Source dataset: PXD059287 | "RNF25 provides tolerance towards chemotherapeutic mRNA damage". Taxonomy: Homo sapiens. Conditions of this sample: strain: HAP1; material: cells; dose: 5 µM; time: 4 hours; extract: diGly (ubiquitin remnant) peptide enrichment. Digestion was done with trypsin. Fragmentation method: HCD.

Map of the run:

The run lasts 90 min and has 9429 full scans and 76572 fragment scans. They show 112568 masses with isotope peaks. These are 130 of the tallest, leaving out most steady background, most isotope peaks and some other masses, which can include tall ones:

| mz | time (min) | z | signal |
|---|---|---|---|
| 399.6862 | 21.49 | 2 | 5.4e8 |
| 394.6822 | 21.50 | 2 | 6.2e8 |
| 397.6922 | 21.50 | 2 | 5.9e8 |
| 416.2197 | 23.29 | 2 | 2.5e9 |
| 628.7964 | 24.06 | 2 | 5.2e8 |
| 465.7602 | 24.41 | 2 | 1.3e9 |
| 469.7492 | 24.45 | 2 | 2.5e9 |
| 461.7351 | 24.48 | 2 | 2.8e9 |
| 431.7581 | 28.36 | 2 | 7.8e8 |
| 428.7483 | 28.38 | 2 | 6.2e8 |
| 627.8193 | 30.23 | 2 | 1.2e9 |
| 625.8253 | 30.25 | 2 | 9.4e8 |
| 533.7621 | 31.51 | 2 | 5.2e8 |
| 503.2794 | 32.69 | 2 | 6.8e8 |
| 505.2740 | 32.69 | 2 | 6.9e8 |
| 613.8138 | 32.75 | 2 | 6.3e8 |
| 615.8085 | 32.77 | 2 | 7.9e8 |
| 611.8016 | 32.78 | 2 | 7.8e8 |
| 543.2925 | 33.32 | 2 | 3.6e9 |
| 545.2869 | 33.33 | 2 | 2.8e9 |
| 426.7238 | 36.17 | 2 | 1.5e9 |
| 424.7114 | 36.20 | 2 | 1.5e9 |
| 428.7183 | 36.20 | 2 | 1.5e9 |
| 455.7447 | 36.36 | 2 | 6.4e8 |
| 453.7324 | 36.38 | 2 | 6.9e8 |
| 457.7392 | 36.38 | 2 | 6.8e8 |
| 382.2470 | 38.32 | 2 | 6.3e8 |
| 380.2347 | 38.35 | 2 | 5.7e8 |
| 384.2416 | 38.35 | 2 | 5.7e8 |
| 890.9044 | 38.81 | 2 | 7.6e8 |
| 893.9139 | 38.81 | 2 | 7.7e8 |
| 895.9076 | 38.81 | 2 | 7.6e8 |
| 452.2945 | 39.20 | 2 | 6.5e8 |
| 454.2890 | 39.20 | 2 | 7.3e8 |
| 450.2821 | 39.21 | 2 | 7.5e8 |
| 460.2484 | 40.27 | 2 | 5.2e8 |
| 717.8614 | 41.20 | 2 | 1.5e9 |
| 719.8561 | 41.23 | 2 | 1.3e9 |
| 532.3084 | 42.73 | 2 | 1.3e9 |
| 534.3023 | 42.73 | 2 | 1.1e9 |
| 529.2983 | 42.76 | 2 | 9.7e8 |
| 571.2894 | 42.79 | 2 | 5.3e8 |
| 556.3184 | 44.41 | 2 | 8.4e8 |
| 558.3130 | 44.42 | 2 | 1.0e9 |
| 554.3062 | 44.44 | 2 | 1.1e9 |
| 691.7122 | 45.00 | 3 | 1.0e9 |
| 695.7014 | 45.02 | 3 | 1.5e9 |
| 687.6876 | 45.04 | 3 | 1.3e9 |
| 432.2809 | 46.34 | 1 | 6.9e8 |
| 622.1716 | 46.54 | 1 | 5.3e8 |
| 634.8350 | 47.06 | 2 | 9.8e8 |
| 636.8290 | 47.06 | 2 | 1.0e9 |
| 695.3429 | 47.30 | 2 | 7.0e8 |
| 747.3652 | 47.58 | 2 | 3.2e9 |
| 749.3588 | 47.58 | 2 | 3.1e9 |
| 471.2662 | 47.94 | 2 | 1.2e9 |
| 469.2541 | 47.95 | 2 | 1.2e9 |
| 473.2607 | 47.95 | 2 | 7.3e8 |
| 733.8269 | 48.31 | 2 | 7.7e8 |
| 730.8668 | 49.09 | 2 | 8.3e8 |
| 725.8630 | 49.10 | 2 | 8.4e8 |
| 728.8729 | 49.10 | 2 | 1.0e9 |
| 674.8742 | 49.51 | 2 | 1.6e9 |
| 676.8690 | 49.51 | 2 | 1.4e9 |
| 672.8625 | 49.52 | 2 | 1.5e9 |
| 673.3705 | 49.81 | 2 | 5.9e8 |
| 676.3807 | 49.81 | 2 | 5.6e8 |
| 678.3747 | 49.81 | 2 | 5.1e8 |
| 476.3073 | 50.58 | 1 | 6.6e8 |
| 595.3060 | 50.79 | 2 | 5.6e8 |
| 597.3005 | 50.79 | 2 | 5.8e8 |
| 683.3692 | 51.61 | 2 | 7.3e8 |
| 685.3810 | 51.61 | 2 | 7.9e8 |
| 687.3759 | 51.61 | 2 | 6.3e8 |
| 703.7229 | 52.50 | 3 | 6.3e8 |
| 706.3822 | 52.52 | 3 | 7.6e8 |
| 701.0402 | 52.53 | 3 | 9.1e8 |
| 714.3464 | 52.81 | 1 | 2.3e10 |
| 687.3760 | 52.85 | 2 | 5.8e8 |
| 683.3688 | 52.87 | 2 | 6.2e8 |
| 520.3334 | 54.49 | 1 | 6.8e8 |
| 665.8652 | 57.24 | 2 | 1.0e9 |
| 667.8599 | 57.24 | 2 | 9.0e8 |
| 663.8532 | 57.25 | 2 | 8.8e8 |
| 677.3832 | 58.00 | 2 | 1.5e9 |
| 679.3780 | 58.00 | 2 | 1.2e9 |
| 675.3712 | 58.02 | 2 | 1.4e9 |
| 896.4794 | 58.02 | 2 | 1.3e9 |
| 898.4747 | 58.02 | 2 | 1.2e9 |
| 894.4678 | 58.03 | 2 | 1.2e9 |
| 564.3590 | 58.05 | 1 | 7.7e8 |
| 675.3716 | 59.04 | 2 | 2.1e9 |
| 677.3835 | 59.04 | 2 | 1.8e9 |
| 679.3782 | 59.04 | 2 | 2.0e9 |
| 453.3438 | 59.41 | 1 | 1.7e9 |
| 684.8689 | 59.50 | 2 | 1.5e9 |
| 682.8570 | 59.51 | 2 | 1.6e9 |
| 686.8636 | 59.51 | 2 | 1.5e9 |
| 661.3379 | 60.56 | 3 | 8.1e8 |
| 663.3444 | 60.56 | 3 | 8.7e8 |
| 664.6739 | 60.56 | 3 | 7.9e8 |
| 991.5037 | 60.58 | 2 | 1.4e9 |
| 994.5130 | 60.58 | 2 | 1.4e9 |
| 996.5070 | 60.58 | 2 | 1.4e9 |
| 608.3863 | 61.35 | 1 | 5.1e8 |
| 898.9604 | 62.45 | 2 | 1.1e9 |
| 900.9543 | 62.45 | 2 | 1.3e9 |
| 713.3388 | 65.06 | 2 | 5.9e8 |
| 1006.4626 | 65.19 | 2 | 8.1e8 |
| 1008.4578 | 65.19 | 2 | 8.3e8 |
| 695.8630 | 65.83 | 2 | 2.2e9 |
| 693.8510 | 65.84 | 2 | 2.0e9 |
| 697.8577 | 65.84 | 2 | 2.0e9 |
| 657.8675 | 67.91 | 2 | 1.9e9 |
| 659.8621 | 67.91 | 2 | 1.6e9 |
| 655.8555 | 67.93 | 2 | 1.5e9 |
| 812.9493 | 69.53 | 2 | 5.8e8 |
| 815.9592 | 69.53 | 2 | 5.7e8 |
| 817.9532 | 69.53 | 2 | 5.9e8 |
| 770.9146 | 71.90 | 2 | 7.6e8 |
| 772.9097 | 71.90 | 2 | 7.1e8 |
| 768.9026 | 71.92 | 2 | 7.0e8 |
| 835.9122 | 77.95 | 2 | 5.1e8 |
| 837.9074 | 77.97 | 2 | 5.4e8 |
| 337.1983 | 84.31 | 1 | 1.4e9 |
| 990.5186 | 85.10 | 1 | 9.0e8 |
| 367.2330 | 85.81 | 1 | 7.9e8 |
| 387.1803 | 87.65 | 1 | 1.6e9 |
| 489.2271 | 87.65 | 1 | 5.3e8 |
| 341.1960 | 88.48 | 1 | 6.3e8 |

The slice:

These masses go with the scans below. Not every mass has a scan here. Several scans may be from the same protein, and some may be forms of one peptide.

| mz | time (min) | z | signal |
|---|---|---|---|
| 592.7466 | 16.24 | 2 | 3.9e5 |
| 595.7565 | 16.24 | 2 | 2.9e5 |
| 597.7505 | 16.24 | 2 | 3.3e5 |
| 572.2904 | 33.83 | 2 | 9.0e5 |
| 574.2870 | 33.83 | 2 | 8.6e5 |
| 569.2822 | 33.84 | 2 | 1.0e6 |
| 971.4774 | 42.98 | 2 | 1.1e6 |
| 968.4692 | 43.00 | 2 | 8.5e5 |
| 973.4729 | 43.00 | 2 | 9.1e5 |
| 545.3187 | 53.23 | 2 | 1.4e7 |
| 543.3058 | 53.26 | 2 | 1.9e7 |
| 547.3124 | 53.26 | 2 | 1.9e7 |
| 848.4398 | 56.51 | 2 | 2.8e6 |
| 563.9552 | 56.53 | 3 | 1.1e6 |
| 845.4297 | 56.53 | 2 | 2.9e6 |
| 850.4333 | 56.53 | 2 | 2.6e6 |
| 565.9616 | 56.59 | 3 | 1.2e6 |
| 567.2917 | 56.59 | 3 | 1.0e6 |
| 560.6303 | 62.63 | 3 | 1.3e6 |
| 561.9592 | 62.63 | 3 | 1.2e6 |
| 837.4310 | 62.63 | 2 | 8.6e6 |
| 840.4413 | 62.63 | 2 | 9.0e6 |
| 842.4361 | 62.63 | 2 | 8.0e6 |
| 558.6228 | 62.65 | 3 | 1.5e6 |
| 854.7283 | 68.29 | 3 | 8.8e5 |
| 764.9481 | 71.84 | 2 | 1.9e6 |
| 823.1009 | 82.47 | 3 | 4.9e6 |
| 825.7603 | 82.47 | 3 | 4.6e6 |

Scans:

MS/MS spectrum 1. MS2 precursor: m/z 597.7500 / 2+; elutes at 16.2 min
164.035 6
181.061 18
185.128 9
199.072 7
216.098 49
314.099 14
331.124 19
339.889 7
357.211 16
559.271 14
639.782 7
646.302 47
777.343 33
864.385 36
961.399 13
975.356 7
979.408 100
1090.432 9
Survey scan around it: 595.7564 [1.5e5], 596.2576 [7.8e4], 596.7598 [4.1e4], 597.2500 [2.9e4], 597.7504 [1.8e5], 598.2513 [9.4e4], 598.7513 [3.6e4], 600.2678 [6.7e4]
Suggested sequence: SQDSMSSDTAR[+10.0083]
Probability correct: 0.99
Interpreted peaks: 185.128 [y1]; 199.072 [b2-NH3]; 216.098 [b2]; 314.099 [b3-NH3]; 331.124 [b3]; 357.211 [y3]; 559.271 [y5]; 646.302 [y6]; 777.343 [y7]; 961.399 [y9-H2O]; 979.408 [y9]; 1090.432 [y10-NH3]

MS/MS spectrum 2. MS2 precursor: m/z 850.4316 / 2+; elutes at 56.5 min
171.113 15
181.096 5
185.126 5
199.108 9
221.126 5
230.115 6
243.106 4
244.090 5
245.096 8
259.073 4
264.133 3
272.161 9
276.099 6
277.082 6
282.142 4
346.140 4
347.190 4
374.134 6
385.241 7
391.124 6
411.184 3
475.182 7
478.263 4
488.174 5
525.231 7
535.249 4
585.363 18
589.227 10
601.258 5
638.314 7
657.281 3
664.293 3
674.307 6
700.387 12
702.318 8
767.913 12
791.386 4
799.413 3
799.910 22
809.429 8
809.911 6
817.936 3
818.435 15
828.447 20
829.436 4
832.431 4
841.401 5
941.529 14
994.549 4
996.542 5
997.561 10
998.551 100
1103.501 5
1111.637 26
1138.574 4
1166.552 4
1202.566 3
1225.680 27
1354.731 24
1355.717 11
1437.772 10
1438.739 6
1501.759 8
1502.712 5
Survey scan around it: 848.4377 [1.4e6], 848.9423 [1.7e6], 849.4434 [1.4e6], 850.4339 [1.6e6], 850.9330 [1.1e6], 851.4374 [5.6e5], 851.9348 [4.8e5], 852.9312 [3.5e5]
Suggested sequence: TPM[+15.9949]ENIGLQDSLLSR[+10.0083]
Probability correct: 0.99
Interpreted peaks: 171.113 [a2]; 181.096 [b2-H2O]; 185.126 [y1]; 199.108 [b2]; 245.096 [int PM[+15.9949]]; 272.161 [y2]; 346.140 [b3]; 385.241 [y3]; 475.182 [b4]; 525.231 [b5-CH4SO]; 585.363 [y5]; 589.227 [b5]; 638.314 [b6-CH4SO]; 700.387 [y6]; 702.318 [b6]; 767.913 [y14-CH4SO++]; 791.386 [y14-NH3++]; 799.910 [y14++]; 818.435 [precursor-CH4SO++]; 828.447 [y7]; 941.529 [y8]; 998.551 [y9]; 1111.637 [y10]; 1225.680 [y11]; 1354.731 [y12]; 1501.759 [y13]

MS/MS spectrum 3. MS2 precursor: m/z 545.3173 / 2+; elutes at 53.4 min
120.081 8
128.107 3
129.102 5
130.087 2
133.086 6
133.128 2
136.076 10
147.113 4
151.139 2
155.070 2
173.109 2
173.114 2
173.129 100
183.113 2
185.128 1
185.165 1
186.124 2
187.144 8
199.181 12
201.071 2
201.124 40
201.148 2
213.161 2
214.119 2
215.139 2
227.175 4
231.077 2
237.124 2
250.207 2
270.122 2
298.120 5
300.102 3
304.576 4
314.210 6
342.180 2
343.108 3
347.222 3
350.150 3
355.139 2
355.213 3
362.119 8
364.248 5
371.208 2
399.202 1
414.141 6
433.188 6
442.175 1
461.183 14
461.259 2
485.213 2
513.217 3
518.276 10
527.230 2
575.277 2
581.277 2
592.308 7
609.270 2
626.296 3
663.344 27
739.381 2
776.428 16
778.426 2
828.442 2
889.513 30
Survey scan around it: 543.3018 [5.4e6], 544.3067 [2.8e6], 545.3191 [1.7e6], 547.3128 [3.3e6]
Suggested sequence: TVLIAC[+125.0477]NVK[+4.0251]
Probability correct: 0.90
Interpreted peaks: 133.128 [y1-H2O]; 151.139 [y1]; 173.129 [a2]; 183.113 [b2-H2O]; 185.128 [int IA]; 185.165 [int VL-CO]; 186.124 [int NV-CO]; 199.181 [int LI-CO]; 201.124 [b2]; 213.161 [int VL]; 214.119 [int NV]; 227.175 [int LI]; 250.207 [y2]; 300.102 [int AC[+125.0477]]; 314.210 [b3]; 343.108 [int C[+125.0477]N]; 347.222 [y3-NH3]; 364.248 [y3]; 442.175 [int C[+125.0477]NV]; 513.217 [int AC[+125.0477]NV]; 527.230 [int IAC[+125.0477]N]; 575.277 [y4-NH3]; 592.308 [y4]; 663.344 [y5]; 776.428 [y6]; 889.513 [y7]

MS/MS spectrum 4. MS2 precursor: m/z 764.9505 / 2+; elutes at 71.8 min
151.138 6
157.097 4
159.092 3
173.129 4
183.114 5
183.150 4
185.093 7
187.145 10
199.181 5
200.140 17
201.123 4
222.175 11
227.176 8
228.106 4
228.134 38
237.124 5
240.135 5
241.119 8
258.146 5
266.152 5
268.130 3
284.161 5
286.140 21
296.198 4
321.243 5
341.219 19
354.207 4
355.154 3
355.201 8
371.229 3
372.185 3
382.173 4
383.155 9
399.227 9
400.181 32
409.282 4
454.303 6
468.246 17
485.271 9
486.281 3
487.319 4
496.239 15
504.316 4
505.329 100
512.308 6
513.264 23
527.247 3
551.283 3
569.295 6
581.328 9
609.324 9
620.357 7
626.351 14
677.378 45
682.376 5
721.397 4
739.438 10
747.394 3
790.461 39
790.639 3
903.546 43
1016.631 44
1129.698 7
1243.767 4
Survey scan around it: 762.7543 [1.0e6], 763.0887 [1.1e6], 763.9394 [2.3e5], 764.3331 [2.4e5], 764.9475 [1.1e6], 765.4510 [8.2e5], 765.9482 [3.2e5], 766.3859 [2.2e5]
Suggested sequence: GDINILLIGDPSVAK[+4.0251]
Probability correct: 0.99
Interpreted peaks: 151.138 [y1]; 157.097 [int PS-CO]; 185.093 [int PS]; 199.181 [int IL-CO]; 200.140 [int IN-CO]; 222.175 [y2]; 227.176 [int IL]; 228.134 [int IN]; 258.146 [a3]; 266.152 [int PSV-H2O]; 268.130 [b3-H2O]; 284.161 [int PSV]; 286.140 [b3]; 321.243 [y3]; 341.219 [int INI]; 355.201 [int PSVA]; 372.185 [a4]; 382.173 [b4-H2O]; 383.155 [b4-NH3]; 399.227 [int LIGD]; 400.181 [b4]; 454.303 [int INIL]; 485.271 [a5]; 487.319 [y5-H2O]; 496.239 [b5-NH3]; 505.329 [y5]; 513.264 [b5]; 609.324 [b6-NH3]; 620.357 [y6]; 626.351 [b6]; 677.378 [y7]; 739.438 [b7]; 790.461 [y8]; 903.546 [y9]; 1016.631 [y10]; 1243.767 [y12]

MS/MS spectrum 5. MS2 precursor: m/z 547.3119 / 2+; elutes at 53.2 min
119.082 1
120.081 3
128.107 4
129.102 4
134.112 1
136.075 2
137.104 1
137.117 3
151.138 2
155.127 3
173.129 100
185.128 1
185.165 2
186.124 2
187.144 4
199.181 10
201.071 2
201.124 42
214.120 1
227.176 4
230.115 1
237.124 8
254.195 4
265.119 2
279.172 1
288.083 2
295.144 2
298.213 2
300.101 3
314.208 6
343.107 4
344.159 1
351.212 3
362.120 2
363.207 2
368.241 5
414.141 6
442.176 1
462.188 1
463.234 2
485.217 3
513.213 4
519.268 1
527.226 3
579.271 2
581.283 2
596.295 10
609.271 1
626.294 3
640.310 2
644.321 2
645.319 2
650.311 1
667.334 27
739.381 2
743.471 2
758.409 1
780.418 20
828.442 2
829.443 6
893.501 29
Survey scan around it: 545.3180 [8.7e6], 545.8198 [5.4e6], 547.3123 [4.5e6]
Against scan 3, this peptide measures about 3.99 Da heavier. Shared peaks include scan 3's b2 and b3. Shifted by that mass: scan 3's y1 to 155.127, y2 to 254.195, y3 to 368.241, y4 to 596.295, y5 to 667.334.
Suggested sequence: TVLIAC[+125.0477]NVK[+8.0142]
Probability correct: 0.90
Interpreted peaks: 137.117 [y1-H2O]; 155.127 [y1]; 173.129 [a2]; 185.128 [int IA]; 186.124 [int NV-CO]; 199.181 [int LI-CO]; 201.124 [b2]; 214.120 [int NV]; 227.176 [int LI]; 254.195 [y2]; 298.213 [int LIA]; 300.101 [int AC[+125.0477]]; 314.208 [b3]; 343.107 [int C[+125.0477]N]; 351.212 [y3-NH3]; 368.241 [y3]; 442.176 [int C[+125.0477]NV]; 513.213 [int AC[+125.0477]NV]; 527.226 [int IAC[+125.0477]N]; 579.271 [y4-NH3]; 596.295 [y4]; 650.311 [y5-NH3]; 667.334 [y5]; 780.418 [y6]; 893.501 [y7]

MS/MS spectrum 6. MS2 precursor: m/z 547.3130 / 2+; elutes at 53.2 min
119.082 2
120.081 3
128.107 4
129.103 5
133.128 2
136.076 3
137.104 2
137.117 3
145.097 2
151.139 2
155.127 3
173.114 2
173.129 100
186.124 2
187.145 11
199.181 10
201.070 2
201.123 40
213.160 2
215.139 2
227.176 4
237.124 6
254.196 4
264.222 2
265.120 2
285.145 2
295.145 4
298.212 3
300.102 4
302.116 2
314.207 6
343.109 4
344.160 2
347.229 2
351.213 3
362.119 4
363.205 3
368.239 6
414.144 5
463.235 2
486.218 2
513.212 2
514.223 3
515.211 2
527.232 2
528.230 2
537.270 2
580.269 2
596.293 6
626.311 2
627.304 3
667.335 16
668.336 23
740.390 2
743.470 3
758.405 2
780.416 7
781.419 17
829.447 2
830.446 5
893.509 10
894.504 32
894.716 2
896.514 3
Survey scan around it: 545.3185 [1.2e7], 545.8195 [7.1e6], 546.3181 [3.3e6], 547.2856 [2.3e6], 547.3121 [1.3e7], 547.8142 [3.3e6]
The same precursor as scan 5 and at about the same time. Recurring here: that scan's b3, y1, y2, y3, y4, y5, y6 and y7.
Suggested sequence: TVLIAC[+125.0477]NVK[+8.0142]
Probability correct: 0.90
Interpreted peaks: 137.117 [y1-H2O]; 155.127 [y1]; 173.129 [a2]; 199.181 [int LI-CO]; 201.123 [b2]; 213.160 [int VL]; 227.176 [int LI]; 254.196 [y2]; 298.212 [int LIA]; 300.102 [int AC[+125.0477]]; 314.207 [b3]; 343.109 [int C[+125.0477]N]; 351.213 [y3-NH3]; 368.239 [y3]; 414.144 [int AC[+125.0477]N]; 513.212 [int AC[+125.0477]NV]; 527.232 [int IAC[+125.0477]N]; 596.293 [y4]; 667.335 [y5]; 780.416 [y6]; 893.509 [y7]

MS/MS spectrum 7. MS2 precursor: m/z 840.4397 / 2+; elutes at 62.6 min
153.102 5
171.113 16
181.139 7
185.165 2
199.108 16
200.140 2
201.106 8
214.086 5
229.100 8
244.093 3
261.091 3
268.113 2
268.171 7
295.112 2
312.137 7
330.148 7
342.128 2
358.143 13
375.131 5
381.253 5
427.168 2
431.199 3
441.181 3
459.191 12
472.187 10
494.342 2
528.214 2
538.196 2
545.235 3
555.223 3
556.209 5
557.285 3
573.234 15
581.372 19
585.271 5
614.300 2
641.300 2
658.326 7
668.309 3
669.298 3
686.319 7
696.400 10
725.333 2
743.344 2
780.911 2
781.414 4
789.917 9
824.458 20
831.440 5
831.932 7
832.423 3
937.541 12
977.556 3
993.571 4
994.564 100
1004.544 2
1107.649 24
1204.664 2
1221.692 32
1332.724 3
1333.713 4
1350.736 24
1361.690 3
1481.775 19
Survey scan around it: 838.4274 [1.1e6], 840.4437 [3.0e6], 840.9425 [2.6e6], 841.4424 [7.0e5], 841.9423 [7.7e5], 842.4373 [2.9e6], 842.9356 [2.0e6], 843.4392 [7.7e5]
Against scan 2, this peptide measures about 19.98 Da lighter. Shared peaks include that scan's b2. Shifted by that mass, divided by the ion's charge: that scan's y13 to 1481.775, y14++ to 789.917.
Suggested sequence: TPMENIGLQDSLLSR[+6.0201]
Probability correct: 0.99
Interpreted peaks: 171.113 [a2]; 181.139 [y1]; 199.108 [b2]; 201.106 [int PM-CO]; 229.100 [int PM]; 244.093 [int EN]; 261.091 [int ME]; 268.171 [y2]; 312.137 [b3-H2O]; 330.148 [b3]; 358.143 [int PME]; 375.131 [int MEN]; 381.253 [y3]; 431.199 [a4]; 441.181 [b4-H2O]; 459.191 [b4]; 472.187 [int PMEN]; 494.342 [y4]; 555.223 [b5-H2O]; 556.209 [b5-NH3]; 573.234 [b5]; 581.372 [y5]; 585.271 [int PMENI]; 658.326 [a6]; 668.309 [b6-H2O]; 669.298 [b6-NH3]; 686.319 [b6]; 696.400 [y6]; 725.333 [b7-H2O]; 743.344 [b7]; 780.911 [y14-H2O++]; 781.414 [y14-H2O++ 13C]; 789.917 [y14++]; 824.458 [y7]; 831.440 [precursor-H2O++]; 831.932 [precursor-NH3++]; 937.541 [y8]; 994.564 [y9]; 1107.649 [y10]; 1204.664 [y11-NH3]; 1221.692 [y11]; 1332.724 [y12-H2O]; 1333.713 [y12-NH3]; 1350.736 [y12]; 1481.775 [y13]

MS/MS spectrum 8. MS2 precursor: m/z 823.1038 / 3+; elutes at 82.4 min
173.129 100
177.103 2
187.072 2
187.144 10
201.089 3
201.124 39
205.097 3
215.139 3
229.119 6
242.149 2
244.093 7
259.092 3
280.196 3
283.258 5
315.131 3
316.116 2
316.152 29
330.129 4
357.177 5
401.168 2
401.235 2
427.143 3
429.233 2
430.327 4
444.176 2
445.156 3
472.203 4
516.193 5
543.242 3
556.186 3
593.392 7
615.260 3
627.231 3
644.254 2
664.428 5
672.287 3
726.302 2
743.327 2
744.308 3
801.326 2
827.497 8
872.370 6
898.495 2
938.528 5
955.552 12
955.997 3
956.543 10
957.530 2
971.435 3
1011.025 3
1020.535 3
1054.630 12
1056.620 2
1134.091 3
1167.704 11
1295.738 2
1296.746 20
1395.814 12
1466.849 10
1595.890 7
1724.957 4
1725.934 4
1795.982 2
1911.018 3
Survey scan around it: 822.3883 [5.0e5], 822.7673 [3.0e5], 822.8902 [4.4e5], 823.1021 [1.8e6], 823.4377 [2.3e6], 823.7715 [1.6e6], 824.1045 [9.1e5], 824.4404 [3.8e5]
Suggested sequence: TVDLQDAEEAVELVQYAYFK[+4.0251]K[+4.0251]
Probability correct: 0.99
Interpreted peaks: 173.129 [a2]; 187.072 [int DA]; 201.089 [int AE]; 201.124 [b2]; 229.119 [int DL]; 242.149 [int LQ]; 244.093 [int QD]; 259.092 [int EE]; 280.196 [int FK[+4.0251]]; 283.258 [y2]; 315.131 [int QDA]; 316.116 [int DAE]; 316.152 [b3]; 330.129 [int AEE]; 357.177 [int DLQ]; 401.168 [int AEEA]; 429.233 [b4]; 430.327 [y3]; 444.176 [int QDAE]; 445.156 [int DAEE]; 472.203 [int DLQD]; 593.392 [y4]; 664.428 [y5]; 827.497 [y6]; 898.495 [y15++]; 938.528 [y7-NH3]; 955.552 [y7]; 955.997 [y16++]; 1011.025 [y17-H2O++]; 1054.630 [y8]; 1134.091 [y19++]; 1167.704 [y9]; 1296.746 [y10]; 1395.814 [y11]; 1466.849 [y12]; 1595.890 [y13]; 1724.957 [y14]; 1795.982 [y15]; 1911.018 [y16]

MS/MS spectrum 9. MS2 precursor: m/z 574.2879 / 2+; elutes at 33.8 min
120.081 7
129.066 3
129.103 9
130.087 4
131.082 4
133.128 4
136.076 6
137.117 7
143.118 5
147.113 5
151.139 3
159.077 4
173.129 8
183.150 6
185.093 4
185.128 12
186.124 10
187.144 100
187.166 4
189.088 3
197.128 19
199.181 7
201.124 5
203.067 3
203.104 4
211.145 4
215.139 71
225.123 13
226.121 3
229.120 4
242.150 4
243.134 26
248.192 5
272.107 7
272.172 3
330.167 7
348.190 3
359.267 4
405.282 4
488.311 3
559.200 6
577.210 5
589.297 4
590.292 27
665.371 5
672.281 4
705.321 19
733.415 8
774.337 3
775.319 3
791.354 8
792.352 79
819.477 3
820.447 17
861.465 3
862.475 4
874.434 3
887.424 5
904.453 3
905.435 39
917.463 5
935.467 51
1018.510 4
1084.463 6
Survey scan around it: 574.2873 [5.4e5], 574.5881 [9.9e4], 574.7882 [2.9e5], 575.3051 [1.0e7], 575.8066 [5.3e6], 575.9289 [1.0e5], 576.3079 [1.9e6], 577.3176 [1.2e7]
Suggested sequence: ELISDNQYR[+10.0083]
Probability correct: 0.99
Interpreted peaks: 136.076 [imm(Y)]; 173.129 [int IS-CO]; 185.128 [y1]; 201.124 [int IS]; 203.067 [int SD]; 215.139 [a2]; 225.123 [b2-H2O]; 243.134 [b2]; 348.190 [y2]; 590.292 [y4]; 705.321 [y5]; 774.337 [y6-H2O]; 775.319 [y6-NH3]; 792.352 [y6]; 887.424 [y7-H2O]; 905.435 [y7]; 1018.510 [y8]

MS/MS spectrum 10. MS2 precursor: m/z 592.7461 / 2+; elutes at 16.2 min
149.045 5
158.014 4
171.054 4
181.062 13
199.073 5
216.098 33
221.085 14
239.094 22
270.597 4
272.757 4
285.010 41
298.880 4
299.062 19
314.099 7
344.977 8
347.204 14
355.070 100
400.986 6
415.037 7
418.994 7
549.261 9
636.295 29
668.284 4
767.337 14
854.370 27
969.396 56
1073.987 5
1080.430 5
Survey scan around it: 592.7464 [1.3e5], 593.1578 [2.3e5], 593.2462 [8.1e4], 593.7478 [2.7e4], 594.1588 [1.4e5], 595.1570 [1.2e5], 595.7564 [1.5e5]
Against scan 1, this peptide measures about 10.01 Da lighter. Shared peaks include scan 1's b2. Shifted by that mass: scan 1's y3 to 347.204, y5 to 549.261, y6 to 636.295, y7 to 767.337, y9 to 969.396.
Suggested sequence: SQDSMSSDTAR
Probability correct: 0.99
Interpreted peaks: 199.073 [b2-NH3]; 216.098 [b2]; 314.099 [b3-NH3]; 347.204 [y3]; 549.261 [y5]; 636.295 [y6]; 767.337 [y7]; 854.370 [y8]; 969.396 [y9]; 1080.430 [y10-NH3]

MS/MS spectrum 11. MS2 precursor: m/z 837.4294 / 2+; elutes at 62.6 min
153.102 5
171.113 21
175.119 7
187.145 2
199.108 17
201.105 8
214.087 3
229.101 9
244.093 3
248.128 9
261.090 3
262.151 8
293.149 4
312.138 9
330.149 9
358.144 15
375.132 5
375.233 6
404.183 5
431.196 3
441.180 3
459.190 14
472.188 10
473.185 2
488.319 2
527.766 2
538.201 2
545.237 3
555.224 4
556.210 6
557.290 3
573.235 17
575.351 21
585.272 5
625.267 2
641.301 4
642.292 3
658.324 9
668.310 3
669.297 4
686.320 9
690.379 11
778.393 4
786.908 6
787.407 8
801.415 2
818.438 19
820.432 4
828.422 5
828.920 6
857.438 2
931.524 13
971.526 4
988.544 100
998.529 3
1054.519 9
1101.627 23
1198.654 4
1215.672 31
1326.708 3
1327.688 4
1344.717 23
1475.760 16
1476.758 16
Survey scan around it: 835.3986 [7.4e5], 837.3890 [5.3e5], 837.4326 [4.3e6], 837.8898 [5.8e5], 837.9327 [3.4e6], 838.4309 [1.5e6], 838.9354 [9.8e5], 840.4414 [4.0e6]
Relative to scan 7, this peptide measures about 6.02 Da lighter. The peaks in common include that scan's b2, b3, b4, b5 and b6. Shifted by that mass: that scan's y1 to 175.119, y2 to 262.151, y3 to 375.233, y4 to 488.319, y5 to 575.351.
Suggested sequence: TPMENIGLQDSLLSR
Probability correct: 0.99
Interpreted peaks: 171.113 [a2]; 175.119 [y1]; 199.108 [b2]; 201.105 [int PM-CO]; 229.101 [int PM]; 244.093 [int EN]; 261.090 [int ME]; 262.151 [y2]; 312.138 [b3-H2O]; 330.149 [b3]; 358.144 [int PME]; 375.132 [int MEN]; 375.233 [y3]; 431.196 [a4]; 441.180 [b4-H2O]; 459.190 [b4]; 472.188 [int PMEN]; 488.319 [y4]; 545.237 [a5]; 555.224 [b5-H2O]; 556.210 [b5-NH3]; 573.235 [b5]; 575.351 [y5]; 585.272 [int PMENI]; 642.292 [int PMENIG]; 658.324 [a6]; 668.310 [b6-H2O]; 669.297 [b6-NH3]; 686.320 [b6]; 690.379 [y6]; 778.393 [y14-NH3++]; 786.908 [y14++]; 787.407 [y14++ 13C]; 801.415 [y7-NH3]; 818.438 [y7]; 828.422 [precursor-H2O++]; 828.920 [precursor-NH3++]; 931.524 [y8]; 971.526 [y9-NH3]; 988.544 [y9]; 1101.627 [y10]; 1198.654 [y11-NH3]; 1215.672 [y11]; 1326.708 [y12-H2O]; 1327.688 [y12-NH3]; 1344.717 [y12]; 1475.760 [y13]; 1476.758 [y13 13C]

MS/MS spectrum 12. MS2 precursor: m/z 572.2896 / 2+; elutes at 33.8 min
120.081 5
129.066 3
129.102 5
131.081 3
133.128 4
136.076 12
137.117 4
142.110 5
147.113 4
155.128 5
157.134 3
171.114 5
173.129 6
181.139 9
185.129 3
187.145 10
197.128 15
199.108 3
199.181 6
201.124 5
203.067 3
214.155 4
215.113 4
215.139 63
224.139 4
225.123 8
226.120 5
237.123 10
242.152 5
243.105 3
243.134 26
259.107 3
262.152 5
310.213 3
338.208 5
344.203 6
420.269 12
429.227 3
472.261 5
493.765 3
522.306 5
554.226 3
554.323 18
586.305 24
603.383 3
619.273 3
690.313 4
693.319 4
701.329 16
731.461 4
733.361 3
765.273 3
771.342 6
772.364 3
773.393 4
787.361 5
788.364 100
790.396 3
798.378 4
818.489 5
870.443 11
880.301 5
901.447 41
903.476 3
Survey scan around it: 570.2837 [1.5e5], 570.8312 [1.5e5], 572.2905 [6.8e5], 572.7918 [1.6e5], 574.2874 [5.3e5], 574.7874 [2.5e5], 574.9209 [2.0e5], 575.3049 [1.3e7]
Compared with scan 9, the neutral mass is about 4.00 Da lighter. The peaks in common include scan 9's b2. Shifted by that mass: scan 9's y2 to 344.203, y4 to 586.305, y5 to 701.329, y6 to 788.364, y7 to 901.447.
Suggested sequence: ELISDNQYR[+6.0201]
Probability correct: 0.99
Interpreted peaks: 136.076 [imm(Y)]; 173.129 [int IS-CO]; 181.139 [y1]; 201.124 [int IS]; 203.067 [int SD]; 215.139 [a2]; 225.123 [b2-H2O]; 243.134 [b2]; 338.208 [b3-H2O]; 344.203 [y2]; 472.261 [y3]; 586.305 [y4]; 701.329 [y5]; 771.342 [y6-NH3]; 788.364 [y6]; 901.447 [y7]

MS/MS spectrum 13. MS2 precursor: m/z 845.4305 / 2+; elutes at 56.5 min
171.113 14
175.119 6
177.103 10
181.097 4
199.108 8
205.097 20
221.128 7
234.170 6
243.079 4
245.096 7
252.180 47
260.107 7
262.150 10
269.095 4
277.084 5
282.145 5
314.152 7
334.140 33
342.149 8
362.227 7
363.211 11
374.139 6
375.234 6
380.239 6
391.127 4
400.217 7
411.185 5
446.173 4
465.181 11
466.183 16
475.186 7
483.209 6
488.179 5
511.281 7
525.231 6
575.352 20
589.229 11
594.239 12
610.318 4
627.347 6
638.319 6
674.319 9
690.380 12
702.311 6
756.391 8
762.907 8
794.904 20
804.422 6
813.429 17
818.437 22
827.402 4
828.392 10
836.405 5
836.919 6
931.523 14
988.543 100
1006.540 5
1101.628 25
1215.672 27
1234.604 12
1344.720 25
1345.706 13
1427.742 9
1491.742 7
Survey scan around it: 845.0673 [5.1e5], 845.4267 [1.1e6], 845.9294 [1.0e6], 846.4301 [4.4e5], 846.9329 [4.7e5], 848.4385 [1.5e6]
Compared with scan 2, this peptide measures about 10.00 Da lighter. Shared peaks include that scan's b2, b4, b5 and b6. Shifted by that mass: that scan's y1 to 175.119, y2 to 262.150, y3 to 375.234, y5 to 575.352, y6 to 690.380.
Suggested sequence: TPM[+15.9949]ENIGLQDSLLSR
Probability correct: 0.99
Interpreted peaks: 171.113 [a2]; 175.119 [y1]; 181.097 [b2-H2O]; 199.108 [b2]; 245.096 [int PM[+15.9949]]; 262.150 [y2]; 277.084 [int M[+15.9949]E]; 282.145 [b3-CH4SO]; 374.139 [int PM[+15.9949]E]; 375.234 [y3]; 391.127 [int M[+15.9949]EN]; 411.185 [b4-CH4SO]; 475.186 [b4]; 488.179 [int PM[+15.9949]EN]; 525.231 [b5-CH4SO]; 575.352 [y5]; 589.229 [b5]; 638.319 [b6-CH4SO]; 674.319 [a6]; 690.380 [y6]; 702.311 [b6]; 762.907 [y14-CH4SO++]; 794.904 [y14++]; 813.429 [precursor-CH4SO++]; 818.437 [y7]; 836.919 [precursor-NH3++]; 931.523 [y8]; 988.543 [y9]; 1101.628 [y10]; 1215.672 [y11]; 1344.720 [y12]; 1427.742 [y13-CH4SO]; 1491.742 [y13]

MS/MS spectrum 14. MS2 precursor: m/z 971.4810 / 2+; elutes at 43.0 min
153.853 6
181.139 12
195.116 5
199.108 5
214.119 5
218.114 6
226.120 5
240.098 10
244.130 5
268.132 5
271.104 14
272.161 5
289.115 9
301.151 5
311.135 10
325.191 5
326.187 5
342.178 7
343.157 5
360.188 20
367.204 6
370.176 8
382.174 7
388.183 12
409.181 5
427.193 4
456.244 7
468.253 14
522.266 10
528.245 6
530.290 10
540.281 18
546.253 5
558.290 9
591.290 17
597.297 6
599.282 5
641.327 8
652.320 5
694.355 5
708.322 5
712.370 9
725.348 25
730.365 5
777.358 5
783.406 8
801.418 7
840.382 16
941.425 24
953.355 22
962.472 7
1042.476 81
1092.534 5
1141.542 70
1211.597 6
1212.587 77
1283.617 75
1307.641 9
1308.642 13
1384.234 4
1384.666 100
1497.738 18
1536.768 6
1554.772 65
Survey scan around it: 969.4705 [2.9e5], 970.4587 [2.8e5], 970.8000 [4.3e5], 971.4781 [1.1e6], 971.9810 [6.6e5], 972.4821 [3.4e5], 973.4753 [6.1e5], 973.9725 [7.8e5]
Suggested sequence: GSSGVGLTAAVTTDQETGER[+6.0201]
Probability correct: 0.99
Interpreted peaks: 181.139 [y1]; 214.119 [int GVG]; 226.120 [int SGV-H2O]; 244.130 [int SGV]; 271.104 [b4-H2O]; 272.161 [int GLT]; 289.115 [b4]; 301.151 [int SGVG]; 360.188 [a5]; 367.204 [y3]; 370.176 [b5-H2O]; 388.183 [b5]; 427.193 [b6-H2O]; 468.253 [y4]; 530.290 [a7]; 540.281 [b7-H2O]; 558.290 [b7]; 597.297 [y5]; 641.327 [b8-H2O]; 708.322 [y6-NH3]; 712.370 [b9-H2O]; 725.348 [y6]; 730.365 [b9]; 783.406 [b10-H2O]; 801.418 [b10]; 840.382 [y7]; 941.425 [y8]; 962.472 [precursor-H2O++]; 1042.476 [y9]; 1141.542 [y10]; 1212.587 [y11]; 1283.617 [y12]; 1384.666 [y13]; 1497.738 [y14]; 1536.768 [y15-H2O]; 1554.772 [y15]

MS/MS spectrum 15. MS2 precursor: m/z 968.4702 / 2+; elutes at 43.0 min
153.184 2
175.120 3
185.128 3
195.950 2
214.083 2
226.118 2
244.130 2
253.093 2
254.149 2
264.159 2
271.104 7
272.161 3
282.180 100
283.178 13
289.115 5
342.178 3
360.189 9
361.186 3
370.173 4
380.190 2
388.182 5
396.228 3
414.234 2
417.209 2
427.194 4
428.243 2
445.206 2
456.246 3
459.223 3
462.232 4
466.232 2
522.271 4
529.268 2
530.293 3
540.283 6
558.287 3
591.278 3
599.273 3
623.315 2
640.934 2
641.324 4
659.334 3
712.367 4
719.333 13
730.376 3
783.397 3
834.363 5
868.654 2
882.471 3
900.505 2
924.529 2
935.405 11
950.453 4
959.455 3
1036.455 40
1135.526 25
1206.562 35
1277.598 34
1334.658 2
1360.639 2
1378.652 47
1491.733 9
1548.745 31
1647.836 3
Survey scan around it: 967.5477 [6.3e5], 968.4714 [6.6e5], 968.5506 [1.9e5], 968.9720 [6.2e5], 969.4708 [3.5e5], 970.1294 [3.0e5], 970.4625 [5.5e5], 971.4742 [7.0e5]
Relative to scan 14, the neutral mass is about 6.02 Da lighter. Recurring here: scan 14's b4, b5, b7 and b9. Moved by the same mass: that scan's y1 to 175.120, y3 to 361.186, y4 to 462.232, y5 to 591.278, y6 to 719.333.
Suggested sequence: GSSGVGLTAAVTTDQETGER
Probability correct: 0.99
Interpreted peaks: 175.120 [y1]; 214.083 [b3-H2O]; 226.118 [int SGV-H2O]; 244.130 [int SGV]; 254.149 [int GLT-H2O]; 271.104 [b4-H2O]; 272.161 [int GLT]; 289.115 [b4]; 360.189 [a5]; 361.186 [y3]; 370.173 [b5-H2O]; 388.182 [b5]; 417.209 [a6]; 427.194 [b6-H2O]; 445.206 [b6]; 462.232 [y4]; 530.293 [a7]; 540.283 [b7-H2O]; 558.287 [b7]; 591.278 [y5]; 641.324 [b8-H2O]; 659.334 [b8]; 712.367 [b9-H2O]; 719.333 [y6]; 730.376 [b9]; 783.397 [b10-H2O]; 834.363 [y7]; 882.471 [b11-H2O]; 935.405 [y8]; 959.455 [precursor-H2O++]; 1036.455 [y9]; 1135.526 [y10]; 1206.562 [y11]; 1277.598 [y12]; 1360.639 [y13-H2O]; 1378.652 [y13]; 1491.733 [y14]; 1548.745 [y15]; 1647.836 [y16]

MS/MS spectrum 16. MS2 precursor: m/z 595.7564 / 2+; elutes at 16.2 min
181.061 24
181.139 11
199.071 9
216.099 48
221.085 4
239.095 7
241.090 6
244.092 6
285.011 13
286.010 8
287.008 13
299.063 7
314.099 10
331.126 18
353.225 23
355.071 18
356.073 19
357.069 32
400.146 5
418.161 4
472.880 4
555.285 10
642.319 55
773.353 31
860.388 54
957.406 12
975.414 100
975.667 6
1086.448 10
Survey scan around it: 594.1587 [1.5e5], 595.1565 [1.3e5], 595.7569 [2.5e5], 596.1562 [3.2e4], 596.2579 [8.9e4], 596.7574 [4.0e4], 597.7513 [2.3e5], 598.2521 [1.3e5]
Against scan 10, this peptide measures about 6.02 Da heavier. The peaks in common include scan 10's b2. Moved by the same mass: that scan's y3 to 353.225, y5 to 555.285, y6 to 642.319, y7 to 773.353, y8 to 860.388.
Suggested sequence: SQDSMSSDTAR[+6.0201]
Probability correct: 0.99
Interpreted peaks: 181.139 [y1]; 199.071 [b2-NH3]; 216.099 [b2]; 244.092 [int QD]; 314.099 [b3-NH3]; 331.126 [b3]; 353.225 [y3]; 400.146 [b4-H2O]; 418.161 [b4]; 555.285 [y5]; 642.319 [y6]; 773.353 [y7]; 860.388 [y8]; 957.406 [y9-H2O]; 975.414 [y9]; 1086.448 [y10-NH3]

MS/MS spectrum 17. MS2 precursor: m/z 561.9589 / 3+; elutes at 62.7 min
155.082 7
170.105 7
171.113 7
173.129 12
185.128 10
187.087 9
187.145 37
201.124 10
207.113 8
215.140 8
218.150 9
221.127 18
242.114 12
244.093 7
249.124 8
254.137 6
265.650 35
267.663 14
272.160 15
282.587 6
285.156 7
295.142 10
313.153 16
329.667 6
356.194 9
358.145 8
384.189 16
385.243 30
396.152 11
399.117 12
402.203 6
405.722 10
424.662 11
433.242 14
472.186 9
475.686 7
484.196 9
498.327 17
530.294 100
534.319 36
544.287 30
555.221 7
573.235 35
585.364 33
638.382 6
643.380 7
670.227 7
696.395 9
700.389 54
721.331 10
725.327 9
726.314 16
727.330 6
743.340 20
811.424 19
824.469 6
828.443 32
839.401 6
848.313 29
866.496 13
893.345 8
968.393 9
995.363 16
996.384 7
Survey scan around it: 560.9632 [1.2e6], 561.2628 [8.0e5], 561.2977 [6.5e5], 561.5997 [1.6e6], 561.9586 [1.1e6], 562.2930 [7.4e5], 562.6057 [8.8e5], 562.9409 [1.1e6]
Compared with scan 11, this peptide measures about 10.01 Da heavier. Recurring here: scan 11's b5. Moved by the same mass: that scan's y1 to 185.128, y2 to 272.160, y3 to 385.243, y4 to 498.327, y5 to 585.364.
Suggested sequence: TPMENIGLQDSLLSR[+10.0083]
Probability correct: 0.99
Interpreted peaks: 171.113 [a2]; 185.128 [y1]; 272.160 [y2]; 285.156 [int NIG]; 358.145 [int PME]; 385.243 [y3]; 405.722 [y7-H2O++]; 472.186 [int PMEN]; 498.327 [y4]; 555.221 [b5-H2O]; 573.235 [b5]; 585.364 [y5]; 700.389 [y6]; 725.327 [b7-H2O]; 726.314 [b7-NH3]; 743.340 [b7]; 811.424 [y7-NH3]; 828.443 [y7]; 839.401 [b8-NH3]

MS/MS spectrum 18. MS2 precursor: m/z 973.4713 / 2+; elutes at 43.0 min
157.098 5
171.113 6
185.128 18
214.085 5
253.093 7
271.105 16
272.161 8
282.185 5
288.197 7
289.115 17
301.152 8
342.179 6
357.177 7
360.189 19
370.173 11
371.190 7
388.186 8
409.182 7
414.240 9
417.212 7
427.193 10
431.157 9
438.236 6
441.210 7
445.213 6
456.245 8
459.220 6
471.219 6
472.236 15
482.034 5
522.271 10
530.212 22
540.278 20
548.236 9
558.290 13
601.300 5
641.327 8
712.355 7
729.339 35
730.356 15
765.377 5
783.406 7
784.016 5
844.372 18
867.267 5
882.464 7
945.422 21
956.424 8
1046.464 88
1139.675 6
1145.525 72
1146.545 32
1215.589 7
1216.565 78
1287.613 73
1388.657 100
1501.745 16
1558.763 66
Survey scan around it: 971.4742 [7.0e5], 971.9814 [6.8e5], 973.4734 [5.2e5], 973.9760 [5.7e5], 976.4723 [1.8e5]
Compared with scan 15, the neutral mass is about 10.00 Da heavier. The peaks in common include scan 15's b4, b5 and b7. Moved by the same mass: that scan's y1 to 185.128, y3 to 371.190, y4 to 472.236, y6 to 729.339, y7 to 844.372.
Suggested sequence: GSSGVGLTAAVTTDQETGER[+10.0083]
Probability correct: 0.99
Interpreted peaks: 157.098 [int GV]; 171.113 [int GL]; 185.128 [y1]; 214.085 [b3-H2O]; 271.105 [b4-H2O]; 272.161 [int GLT]; 289.115 [b4]; 301.152 [int SGVG]; 360.189 [a5]; 370.173 [b5-H2O]; 371.190 [y3]; 388.186 [b5]; 427.193 [b6-H2O]; 472.236 [y4]; 540.278 [b7-H2O]; 558.290 [b7]; 641.327 [b8-H2O]; 712.355 [b9-H2O]; 729.339 [y6]; 783.406 [b10-H2O]; 844.372 [y7]; 882.464 [b11-H2O]; 945.422 [y8]; 1046.464 [y9]; 1145.525 [y10]; 1216.565 [y11]; 1287.613 [y12]; 1388.657 [y13]; 1501.745 [y14]; 1558.763 [y15]

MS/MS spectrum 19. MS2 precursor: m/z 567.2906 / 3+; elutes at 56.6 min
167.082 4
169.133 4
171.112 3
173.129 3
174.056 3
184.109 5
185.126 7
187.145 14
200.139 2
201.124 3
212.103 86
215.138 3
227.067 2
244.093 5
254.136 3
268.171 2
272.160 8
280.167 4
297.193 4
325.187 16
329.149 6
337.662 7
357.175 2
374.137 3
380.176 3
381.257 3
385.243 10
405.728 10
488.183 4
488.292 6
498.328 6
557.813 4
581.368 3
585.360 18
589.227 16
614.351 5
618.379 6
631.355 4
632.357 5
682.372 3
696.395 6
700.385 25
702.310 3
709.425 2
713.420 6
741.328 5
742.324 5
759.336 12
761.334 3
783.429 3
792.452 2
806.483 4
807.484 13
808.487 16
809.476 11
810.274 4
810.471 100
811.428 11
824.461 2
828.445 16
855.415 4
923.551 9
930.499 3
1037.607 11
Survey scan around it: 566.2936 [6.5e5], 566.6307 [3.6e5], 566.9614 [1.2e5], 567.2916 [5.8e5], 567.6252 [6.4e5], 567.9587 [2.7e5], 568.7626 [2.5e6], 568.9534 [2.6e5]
The same neutral mass as scan 2, in a different charge state and at about the same time. Recurring here: that scan's b5, b6, y1, y2, y3, y5, y6 and y7.
Suggested sequence: TPM[+15.9949]ENIGLQDSLLSR[+10.0083]
Probability correct: 0.99
Interpreted peaks: 171.112 [a2]; 185.126 [y1]; 272.160 [y2]; 357.175 [int ENI]; 374.137 [int PM[+15.9949]E]; 385.243 [y3]; 405.728 [y7-H2O++]; 488.183 [int PM[+15.9949]EN]; 498.328 [y4]; 585.360 [y5]; 589.227 [b5]; 682.372 [y6-H2O]; 700.385 [y6]; 702.310 [b6]; 741.328 [b7-H2O]; 759.336 [b7]; 811.428 [y7-NH3]; 828.445 [y7]

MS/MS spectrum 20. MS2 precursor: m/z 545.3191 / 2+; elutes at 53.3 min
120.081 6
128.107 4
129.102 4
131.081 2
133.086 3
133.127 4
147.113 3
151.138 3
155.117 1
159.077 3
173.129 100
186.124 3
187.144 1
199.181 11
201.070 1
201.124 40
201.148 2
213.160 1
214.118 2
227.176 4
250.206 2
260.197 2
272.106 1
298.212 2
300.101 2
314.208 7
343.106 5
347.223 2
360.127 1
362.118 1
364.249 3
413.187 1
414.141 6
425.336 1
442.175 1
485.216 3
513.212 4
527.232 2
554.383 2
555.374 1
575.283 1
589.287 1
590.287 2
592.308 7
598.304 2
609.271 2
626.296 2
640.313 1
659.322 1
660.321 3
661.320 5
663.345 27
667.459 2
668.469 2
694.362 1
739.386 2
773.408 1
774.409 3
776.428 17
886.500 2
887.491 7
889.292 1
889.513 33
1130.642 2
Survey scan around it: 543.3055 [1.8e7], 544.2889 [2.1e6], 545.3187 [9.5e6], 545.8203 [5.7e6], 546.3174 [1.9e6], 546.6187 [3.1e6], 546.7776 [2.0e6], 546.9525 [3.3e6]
Same precursor as scan 3 and at about the same time. The peaks in common include that scan's b3, y1, y2, y3, y4, y5, y6 and y7.
Suggested sequence: TVLIAC[+125.0477]NVK[+4.0251]
Probability correct: 0.90
Interpreted peaks: 133.127 [y1-H2O]; 151.138 [y1]; 173.129 [a2]; 186.124 [int NV-CO]; 199.181 [int LI-CO]; 201.124 [b2]; 213.160 [int VL]; 214.118 [int NV]; 227.176 [int LI]; 250.206 [y2]; 272.106 [int AC[+125.0477]-CO]; 298.212 [int LIA]; 300.101 [int AC[+125.0477]]; 314.208 [b3]; 343.106 [int C[+125.0477]N]; 347.223 [y3-NH3]; 364.249 [y3]; 413.187 [int IAC[+125.0477]]; 414.141 [int AC[+125.0477]N]; 442.175 [int C[+125.0477]NV]; 513.212 [int AC[+125.0477]NV]; 527.232 [int IAC[+125.0477]N]; 575.283 [y4-NH3]; 592.308 [y4]; 663.345 [y5]; 776.428 [y6]; 889.513 [y7]

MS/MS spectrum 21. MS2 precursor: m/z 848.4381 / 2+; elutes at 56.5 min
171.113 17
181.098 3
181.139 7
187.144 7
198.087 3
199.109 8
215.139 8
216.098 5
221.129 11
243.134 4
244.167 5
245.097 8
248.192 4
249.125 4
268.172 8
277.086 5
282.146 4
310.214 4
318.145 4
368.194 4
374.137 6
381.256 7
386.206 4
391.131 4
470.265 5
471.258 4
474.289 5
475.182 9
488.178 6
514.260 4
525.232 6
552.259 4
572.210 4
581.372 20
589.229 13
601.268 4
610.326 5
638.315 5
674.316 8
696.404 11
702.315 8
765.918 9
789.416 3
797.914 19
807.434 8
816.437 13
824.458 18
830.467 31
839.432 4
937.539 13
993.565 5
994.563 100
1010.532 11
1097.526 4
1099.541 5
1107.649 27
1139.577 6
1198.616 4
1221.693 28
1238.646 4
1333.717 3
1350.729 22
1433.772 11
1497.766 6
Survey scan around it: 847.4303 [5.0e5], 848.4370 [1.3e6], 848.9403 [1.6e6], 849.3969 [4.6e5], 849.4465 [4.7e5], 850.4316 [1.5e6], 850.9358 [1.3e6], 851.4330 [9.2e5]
Compared with scan 13, the neutral mass is about 6.02 Da heavier. The peaks in common include scan 13's b2, b4, b5 and b6. Shifted by that mass: that scan's y1 to 181.139, y2 to 268.172, y3 to 381.256, y5 to 581.372, y6 to 696.404.
Suggested sequence: TPM[+15.9949]ENIGLQDSLLSR[+6.0201]
Probability correct: 0.99
Interpreted peaks: 171.113 [a2]; 181.098 [b2-H2O]; 181.139 [y1]; 199.109 [b2]; 245.097 [int PM[+15.9949]]; 268.172 [y2]; 277.086 [int M[+15.9949]E]; 282.146 [b3-CH4SO]; 318.145 [a3]; 374.137 [int PM[+15.9949]E]; 381.256 [y3]; 391.131 [int M[+15.9949]EN]; 475.182 [b4]; 488.178 [int PM[+15.9949]EN]; 525.232 [b5-CH4SO]; 572.210 [b5-NH3]; 581.372 [y5]; 589.229 [b5]; 601.268 [int PM[+15.9949]ENI]; 638.315 [b6-CH4SO]; 674.316 [a6]; 696.404 [y6]; 702.315 [b6]; 765.918 [y14-CH4SO++]; 797.914 [y14++]; 807.434 [y7-NH3]; 816.437 [precursor-CH4SO++]; 824.458 [y7]; 839.432 [precursor-H2O++]; 937.539 [y8]; 994.563 [y9]; 1107.649 [y10]; 1221.693 [y11]; 1333.717 [y12-NH3]; 1350.729 [y12]; 1433.772 [y13-CH4SO]; 1497.766 [y13]

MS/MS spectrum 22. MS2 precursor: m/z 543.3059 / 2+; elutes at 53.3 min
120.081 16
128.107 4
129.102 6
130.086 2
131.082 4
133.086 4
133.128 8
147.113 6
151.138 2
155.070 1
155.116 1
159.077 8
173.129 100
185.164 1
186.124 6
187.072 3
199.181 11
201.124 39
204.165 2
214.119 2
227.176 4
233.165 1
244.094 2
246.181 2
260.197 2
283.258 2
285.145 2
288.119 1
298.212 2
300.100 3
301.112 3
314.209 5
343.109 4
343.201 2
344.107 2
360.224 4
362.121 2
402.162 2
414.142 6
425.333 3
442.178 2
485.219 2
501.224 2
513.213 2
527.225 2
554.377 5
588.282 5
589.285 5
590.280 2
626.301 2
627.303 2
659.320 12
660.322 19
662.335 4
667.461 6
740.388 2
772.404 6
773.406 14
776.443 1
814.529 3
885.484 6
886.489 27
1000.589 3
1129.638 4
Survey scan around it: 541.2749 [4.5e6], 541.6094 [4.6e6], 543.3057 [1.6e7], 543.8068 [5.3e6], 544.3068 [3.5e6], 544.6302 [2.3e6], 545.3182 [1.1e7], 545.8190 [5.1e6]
Against scan 3, this peptide measures about 4.02 Da lighter. Shared peaks include that scan's b2 and b3. Moved by the same mass: scan 3's y1 to 147.113, y2 to 246.181, y3 to 360.224, y4 to 588.282, y5 to 659.320.
Suggested sequence: TVLIAC[+125.0477]NVK
Probability correct: 0.90
Interpreted peaks: 129.102 [y1-H2O]; 130.086 [y1-NH3]; 147.113 [y1]; 173.129 [a2]; 186.124 [int NV-CO]; 199.181 [int LI-CO]; 201.124 [b2]; 214.119 [int NV]; 227.176 [int LI]; 246.181 [y2]; 298.212 [int LIA]; 300.100 [int AC[+125.0477]]; 314.209 [b3]; 343.109 [int C[+125.0477]N]; 343.201 [y3-NH3]; 360.224 [y3]; 414.142 [int AC[+125.0477]N]; 442.178 [int C[+125.0477]NV]; 513.213 [int AC[+125.0477]NV]; 527.225 [int IAC[+125.0477]N]; 588.282 [y4]; 659.320 [y5]; 772.404 [y6]; 885.484 [y7]

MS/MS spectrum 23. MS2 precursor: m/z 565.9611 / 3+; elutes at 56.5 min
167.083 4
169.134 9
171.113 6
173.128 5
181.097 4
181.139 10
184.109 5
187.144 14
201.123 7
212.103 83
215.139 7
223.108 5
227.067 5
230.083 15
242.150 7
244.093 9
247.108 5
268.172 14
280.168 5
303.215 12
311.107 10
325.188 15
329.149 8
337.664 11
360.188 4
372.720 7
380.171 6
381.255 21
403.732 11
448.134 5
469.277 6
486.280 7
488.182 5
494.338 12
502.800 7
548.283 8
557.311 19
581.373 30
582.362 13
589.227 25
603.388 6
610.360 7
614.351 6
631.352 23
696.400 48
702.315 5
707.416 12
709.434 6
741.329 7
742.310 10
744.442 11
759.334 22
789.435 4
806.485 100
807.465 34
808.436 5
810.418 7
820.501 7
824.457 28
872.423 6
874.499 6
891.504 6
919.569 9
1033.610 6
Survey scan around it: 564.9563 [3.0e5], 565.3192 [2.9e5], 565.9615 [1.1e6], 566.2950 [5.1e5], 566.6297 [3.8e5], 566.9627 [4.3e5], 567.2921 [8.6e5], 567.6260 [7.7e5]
The same neutral mass as scan 21, at another charge and at about the same time. The peaks in common include that scan's b5, b6, y1, y2, y3, y5, y6 and y7.
Suggested sequence: TPM[+15.9949]ENIGLQDSLLSR[+6.0201]
Probability correct: 0.99
Interpreted peaks: 171.113 [a2]; 181.097 [b2-H2O]; 181.139 [y1]; 268.172 [y2]; 381.255 [y3]; 403.732 [y7-H2O++]; 469.277 [y8++]; 488.182 [int PM[+15.9949]EN]; 494.338 [y4]; 581.373 [y5]; 589.227 [b5]; 696.400 [y6]; 702.315 [b6]; 741.329 [b7-H2O]; 742.310 [b7-NH3]; 759.334 [b7]; 824.457 [y7]; 872.423 [b8]

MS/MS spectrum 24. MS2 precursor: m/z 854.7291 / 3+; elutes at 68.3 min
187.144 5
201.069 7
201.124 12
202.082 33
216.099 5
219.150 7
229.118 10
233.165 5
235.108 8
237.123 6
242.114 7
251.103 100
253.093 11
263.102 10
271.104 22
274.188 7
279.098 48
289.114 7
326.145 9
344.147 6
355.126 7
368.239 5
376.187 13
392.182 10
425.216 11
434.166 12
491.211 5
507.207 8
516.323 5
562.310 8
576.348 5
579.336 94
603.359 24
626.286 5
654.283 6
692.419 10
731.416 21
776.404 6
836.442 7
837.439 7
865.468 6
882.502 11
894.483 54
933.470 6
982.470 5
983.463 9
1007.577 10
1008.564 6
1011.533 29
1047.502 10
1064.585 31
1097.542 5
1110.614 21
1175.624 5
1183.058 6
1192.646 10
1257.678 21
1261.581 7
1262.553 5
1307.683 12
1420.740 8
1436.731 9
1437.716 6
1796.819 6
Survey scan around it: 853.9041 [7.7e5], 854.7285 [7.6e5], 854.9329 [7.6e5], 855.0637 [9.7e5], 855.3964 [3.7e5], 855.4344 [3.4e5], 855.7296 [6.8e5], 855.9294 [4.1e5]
Suggested sequence: DYLDFLDDEEDQGIYQSK[+114.0429]VR
Probability correct: 0.99
Interpreted peaks: 201.124 [int LD-CO]; 216.099 [int QS]; 229.118 [int LD]; 235.108 [int DF-CO]; 251.103 [a2]; 263.102 [int DF]; 274.188 [y2]; 279.098 [b2]; 344.147 [int LDD]; 376.187 [int LDF]; 392.182 [b3]; 507.207 [b4]; 516.323 [y3]; 603.359 [y4]; 626.286 [a5]; 654.283 [b5]; 731.416 [y5]; 894.483 [y6]; 1007.577 [y7]; 1064.585 [y8]; 1175.624 [y9-NH3]; 1192.646 [y9]; 1307.683 [y10]; 1436.731 [y11]

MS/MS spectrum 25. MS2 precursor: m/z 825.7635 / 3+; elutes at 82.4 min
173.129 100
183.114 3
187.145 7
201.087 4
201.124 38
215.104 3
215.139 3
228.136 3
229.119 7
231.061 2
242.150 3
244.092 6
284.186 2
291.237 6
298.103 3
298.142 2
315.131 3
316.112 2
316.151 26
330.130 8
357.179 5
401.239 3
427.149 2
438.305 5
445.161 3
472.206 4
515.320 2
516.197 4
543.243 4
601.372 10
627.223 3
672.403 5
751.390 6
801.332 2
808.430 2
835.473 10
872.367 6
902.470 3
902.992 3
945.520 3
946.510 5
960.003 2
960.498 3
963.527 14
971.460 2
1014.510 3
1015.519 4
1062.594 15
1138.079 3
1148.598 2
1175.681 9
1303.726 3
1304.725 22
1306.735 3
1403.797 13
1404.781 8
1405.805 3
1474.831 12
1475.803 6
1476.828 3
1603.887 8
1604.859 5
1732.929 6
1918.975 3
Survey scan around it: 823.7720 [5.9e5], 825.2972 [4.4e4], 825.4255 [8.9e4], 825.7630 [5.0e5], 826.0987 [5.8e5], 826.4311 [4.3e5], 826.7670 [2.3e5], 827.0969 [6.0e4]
Against scan 8, this peptide measures about 7.98 Da heavier. Shared peaks include scan 8's b2 and b3. Shifted by that mass: scan 8's y2 to 291.237, y3 to 438.305, y4 to 601.372, y5 to 672.403, y6 to 835.473.
Suggested sequence: TVDLQDAEEAVELVQYAYFK[+8.0142]K[+8.0142]
Probability correct: 0.99
Interpreted peaks: 173.129 [a2]; 183.114 [b2-H2O]; 201.087 [int AE]; 201.124 [b2]; 215.104 [int VD]; 228.136 [int VQ]; 229.119 [int DL]; 242.150 [int LQ]; 244.092 [int QD]; 284.186 [int FK[+8.0142]]; 291.237 [y2]; 298.103 [int DAE-H2O]; 298.142 [b3-H2O]; 315.131 [int QDA]; 316.112 [int DAE]; 316.151 [b3]; 330.130 [int AEE]; 357.179 [int DLQ]; 438.305 [y3]; 445.161 [int DAEE]; 472.206 [int DLQD]; 601.372 [y4]; 672.403 [y5]; 835.473 [y6]; 902.470 [y15++]; 946.510 [y7-NH3]; 960.003 [y16++]; 960.498 [y16++ 13C]; 963.527 [y7]; 1015.519 [y17-NH3++]; 1062.594 [y8]; 1138.079 [y19++]; 1175.681 [y9]; 1304.725 [y10]; 1403.797 [y11]; 1474.831 [y12]; 1603.887 [y13]; 1732.929 [y14]; 1918.975 [y16]

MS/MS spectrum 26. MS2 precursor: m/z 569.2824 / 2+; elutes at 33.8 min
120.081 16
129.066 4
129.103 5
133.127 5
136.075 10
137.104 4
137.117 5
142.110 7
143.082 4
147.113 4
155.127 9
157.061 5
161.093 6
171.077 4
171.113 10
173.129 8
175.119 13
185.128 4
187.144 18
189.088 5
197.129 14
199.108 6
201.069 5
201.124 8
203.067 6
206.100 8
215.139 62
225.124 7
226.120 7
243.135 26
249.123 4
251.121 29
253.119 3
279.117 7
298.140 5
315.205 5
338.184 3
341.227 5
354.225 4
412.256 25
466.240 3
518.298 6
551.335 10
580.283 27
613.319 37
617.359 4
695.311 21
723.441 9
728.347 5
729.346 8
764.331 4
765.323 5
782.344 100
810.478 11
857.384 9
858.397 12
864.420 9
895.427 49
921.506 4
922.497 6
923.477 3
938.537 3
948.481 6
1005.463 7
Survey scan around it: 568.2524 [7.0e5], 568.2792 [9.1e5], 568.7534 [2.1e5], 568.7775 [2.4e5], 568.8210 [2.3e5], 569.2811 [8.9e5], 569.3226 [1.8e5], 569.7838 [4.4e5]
Compared with scan 12, this peptide measures about 6.01 Da lighter. Shared peaks include scan 12's b2. Shifted by that mass: that scan's y1 to 175.119, y2 to 338.184, y3 to 466.240, y4 to 580.283, y5 to 695.311.
Suggested sequence: ELISDNQYR
Probability correct: 0.99
Interpreted peaks: 136.075 [imm(Y)]; 173.129 [int IS-CO]; 175.119 [y1]; 201.124 [int IS]; 203.067 [int SD]; 215.139 [a2]; 225.124 [b2-H2O]; 243.135 [b2]; 338.184 [y2]; 466.240 [y3]; 580.283 [y4]; 695.311 [y5]; 764.331 [y6-H2O]; 765.323 [y6-NH3]; 782.344 [y6]; 895.427 [y7]

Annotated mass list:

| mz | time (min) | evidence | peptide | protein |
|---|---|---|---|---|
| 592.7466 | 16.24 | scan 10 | SQDSMSSDTAR | MCM3 |
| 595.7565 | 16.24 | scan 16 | SQDSMSSDTAR[+6.0201] | MCM3 |
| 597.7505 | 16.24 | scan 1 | SQDSMSSDTAR[+10.0083] | MCM3 |
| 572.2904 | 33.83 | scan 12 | ELISDNQYR[+6.0201] | MCM3 |
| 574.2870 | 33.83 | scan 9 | ELISDNQYR[+10.0083] | MCM3 |
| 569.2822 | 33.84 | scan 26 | ELISDNQYR | MCM3 |
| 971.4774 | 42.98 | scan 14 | GSSGVGLTAAVTTDQETGER[+6.0201] | MCM3 |
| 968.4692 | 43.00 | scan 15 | GSSGVGLTAAVTTDQETGER | MCM3 |
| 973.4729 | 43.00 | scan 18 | GSSGVGLTAAVTTDQETGER[+10.0083] | MCM3 |
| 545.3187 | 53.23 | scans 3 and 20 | TVLIAC[+125.0477]NVK[+4.0251] | MCM3 |
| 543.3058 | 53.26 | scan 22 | TVLIAC[+125.0477]NVK | MCM3 |
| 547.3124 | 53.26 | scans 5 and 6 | TVLIAC[+125.0477]NVK[+8.0142] | MCM3 |
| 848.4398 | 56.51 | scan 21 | TPM[+15.9949]ENIGLQDSLLSR[+6.0201] | MCM3 |
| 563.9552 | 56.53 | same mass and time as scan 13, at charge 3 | TPM[+15.9949]ENIGLQDSLLSR | MCM3 |
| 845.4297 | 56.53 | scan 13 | TPM[+15.9949]ENIGLQDSLLSR | MCM3 |
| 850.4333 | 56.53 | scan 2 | TPM[+15.9949]ENIGLQDSLLSR[+10.0083] | MCM3 |
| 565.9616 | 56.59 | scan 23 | TPM[+15.9949]ENIGLQDSLLSR[+6.0201] | MCM3 |
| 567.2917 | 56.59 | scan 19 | TPM[+15.9949]ENIGLQDSLLSR[+10.0083] | MCM3 |
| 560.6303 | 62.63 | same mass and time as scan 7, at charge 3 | TPMENIGLQDSLLSR[+6.0201] | MCM3 |
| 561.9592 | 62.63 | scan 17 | TPMENIGLQDSLLSR[+10.0083] | MCM3 |
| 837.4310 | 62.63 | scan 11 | TPMENIGLQDSLLSR | MCM3 |
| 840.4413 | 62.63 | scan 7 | TPMENIGLQDSLLSR[+6.0201] | MCM3 |
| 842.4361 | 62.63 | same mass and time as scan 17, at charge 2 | TPMENIGLQDSLLSR[+10.0083] | MCM3 |
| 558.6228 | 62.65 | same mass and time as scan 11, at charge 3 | TPMENIGLQDSLLSR | MCM3 |
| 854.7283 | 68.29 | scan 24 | DYLDFLDDEEDQGIYQSK[+114.0429]VR | MCM3 |
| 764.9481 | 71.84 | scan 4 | GDINILLIGDPSVAK[+4.0251] | MCM3 |
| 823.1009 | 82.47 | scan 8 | TVDLQDAEEAVELVQYAYFK[+4.0251]K[+4.0251] | MCM3 |
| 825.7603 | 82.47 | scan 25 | TVDLQDAEEAVELVQYAYFK[+8.0142]K[+8.0142] | MCM3 |

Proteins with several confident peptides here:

- Scans 1, 2, 3, 4, 5, 6, 7, 8, 9, 10, 11, 12, 13, 14, 15, 16, 17, 18, 19, 20, 21, 22, 23, 24, 25 and 26: 8 peptides of DNA replication licensing factor MCM3 (MCM3, P25205). These scans cover residues 18-46, 258-266, 337-351, 372-391, 464-478, 599-609 and 636-656 of its 808 residues.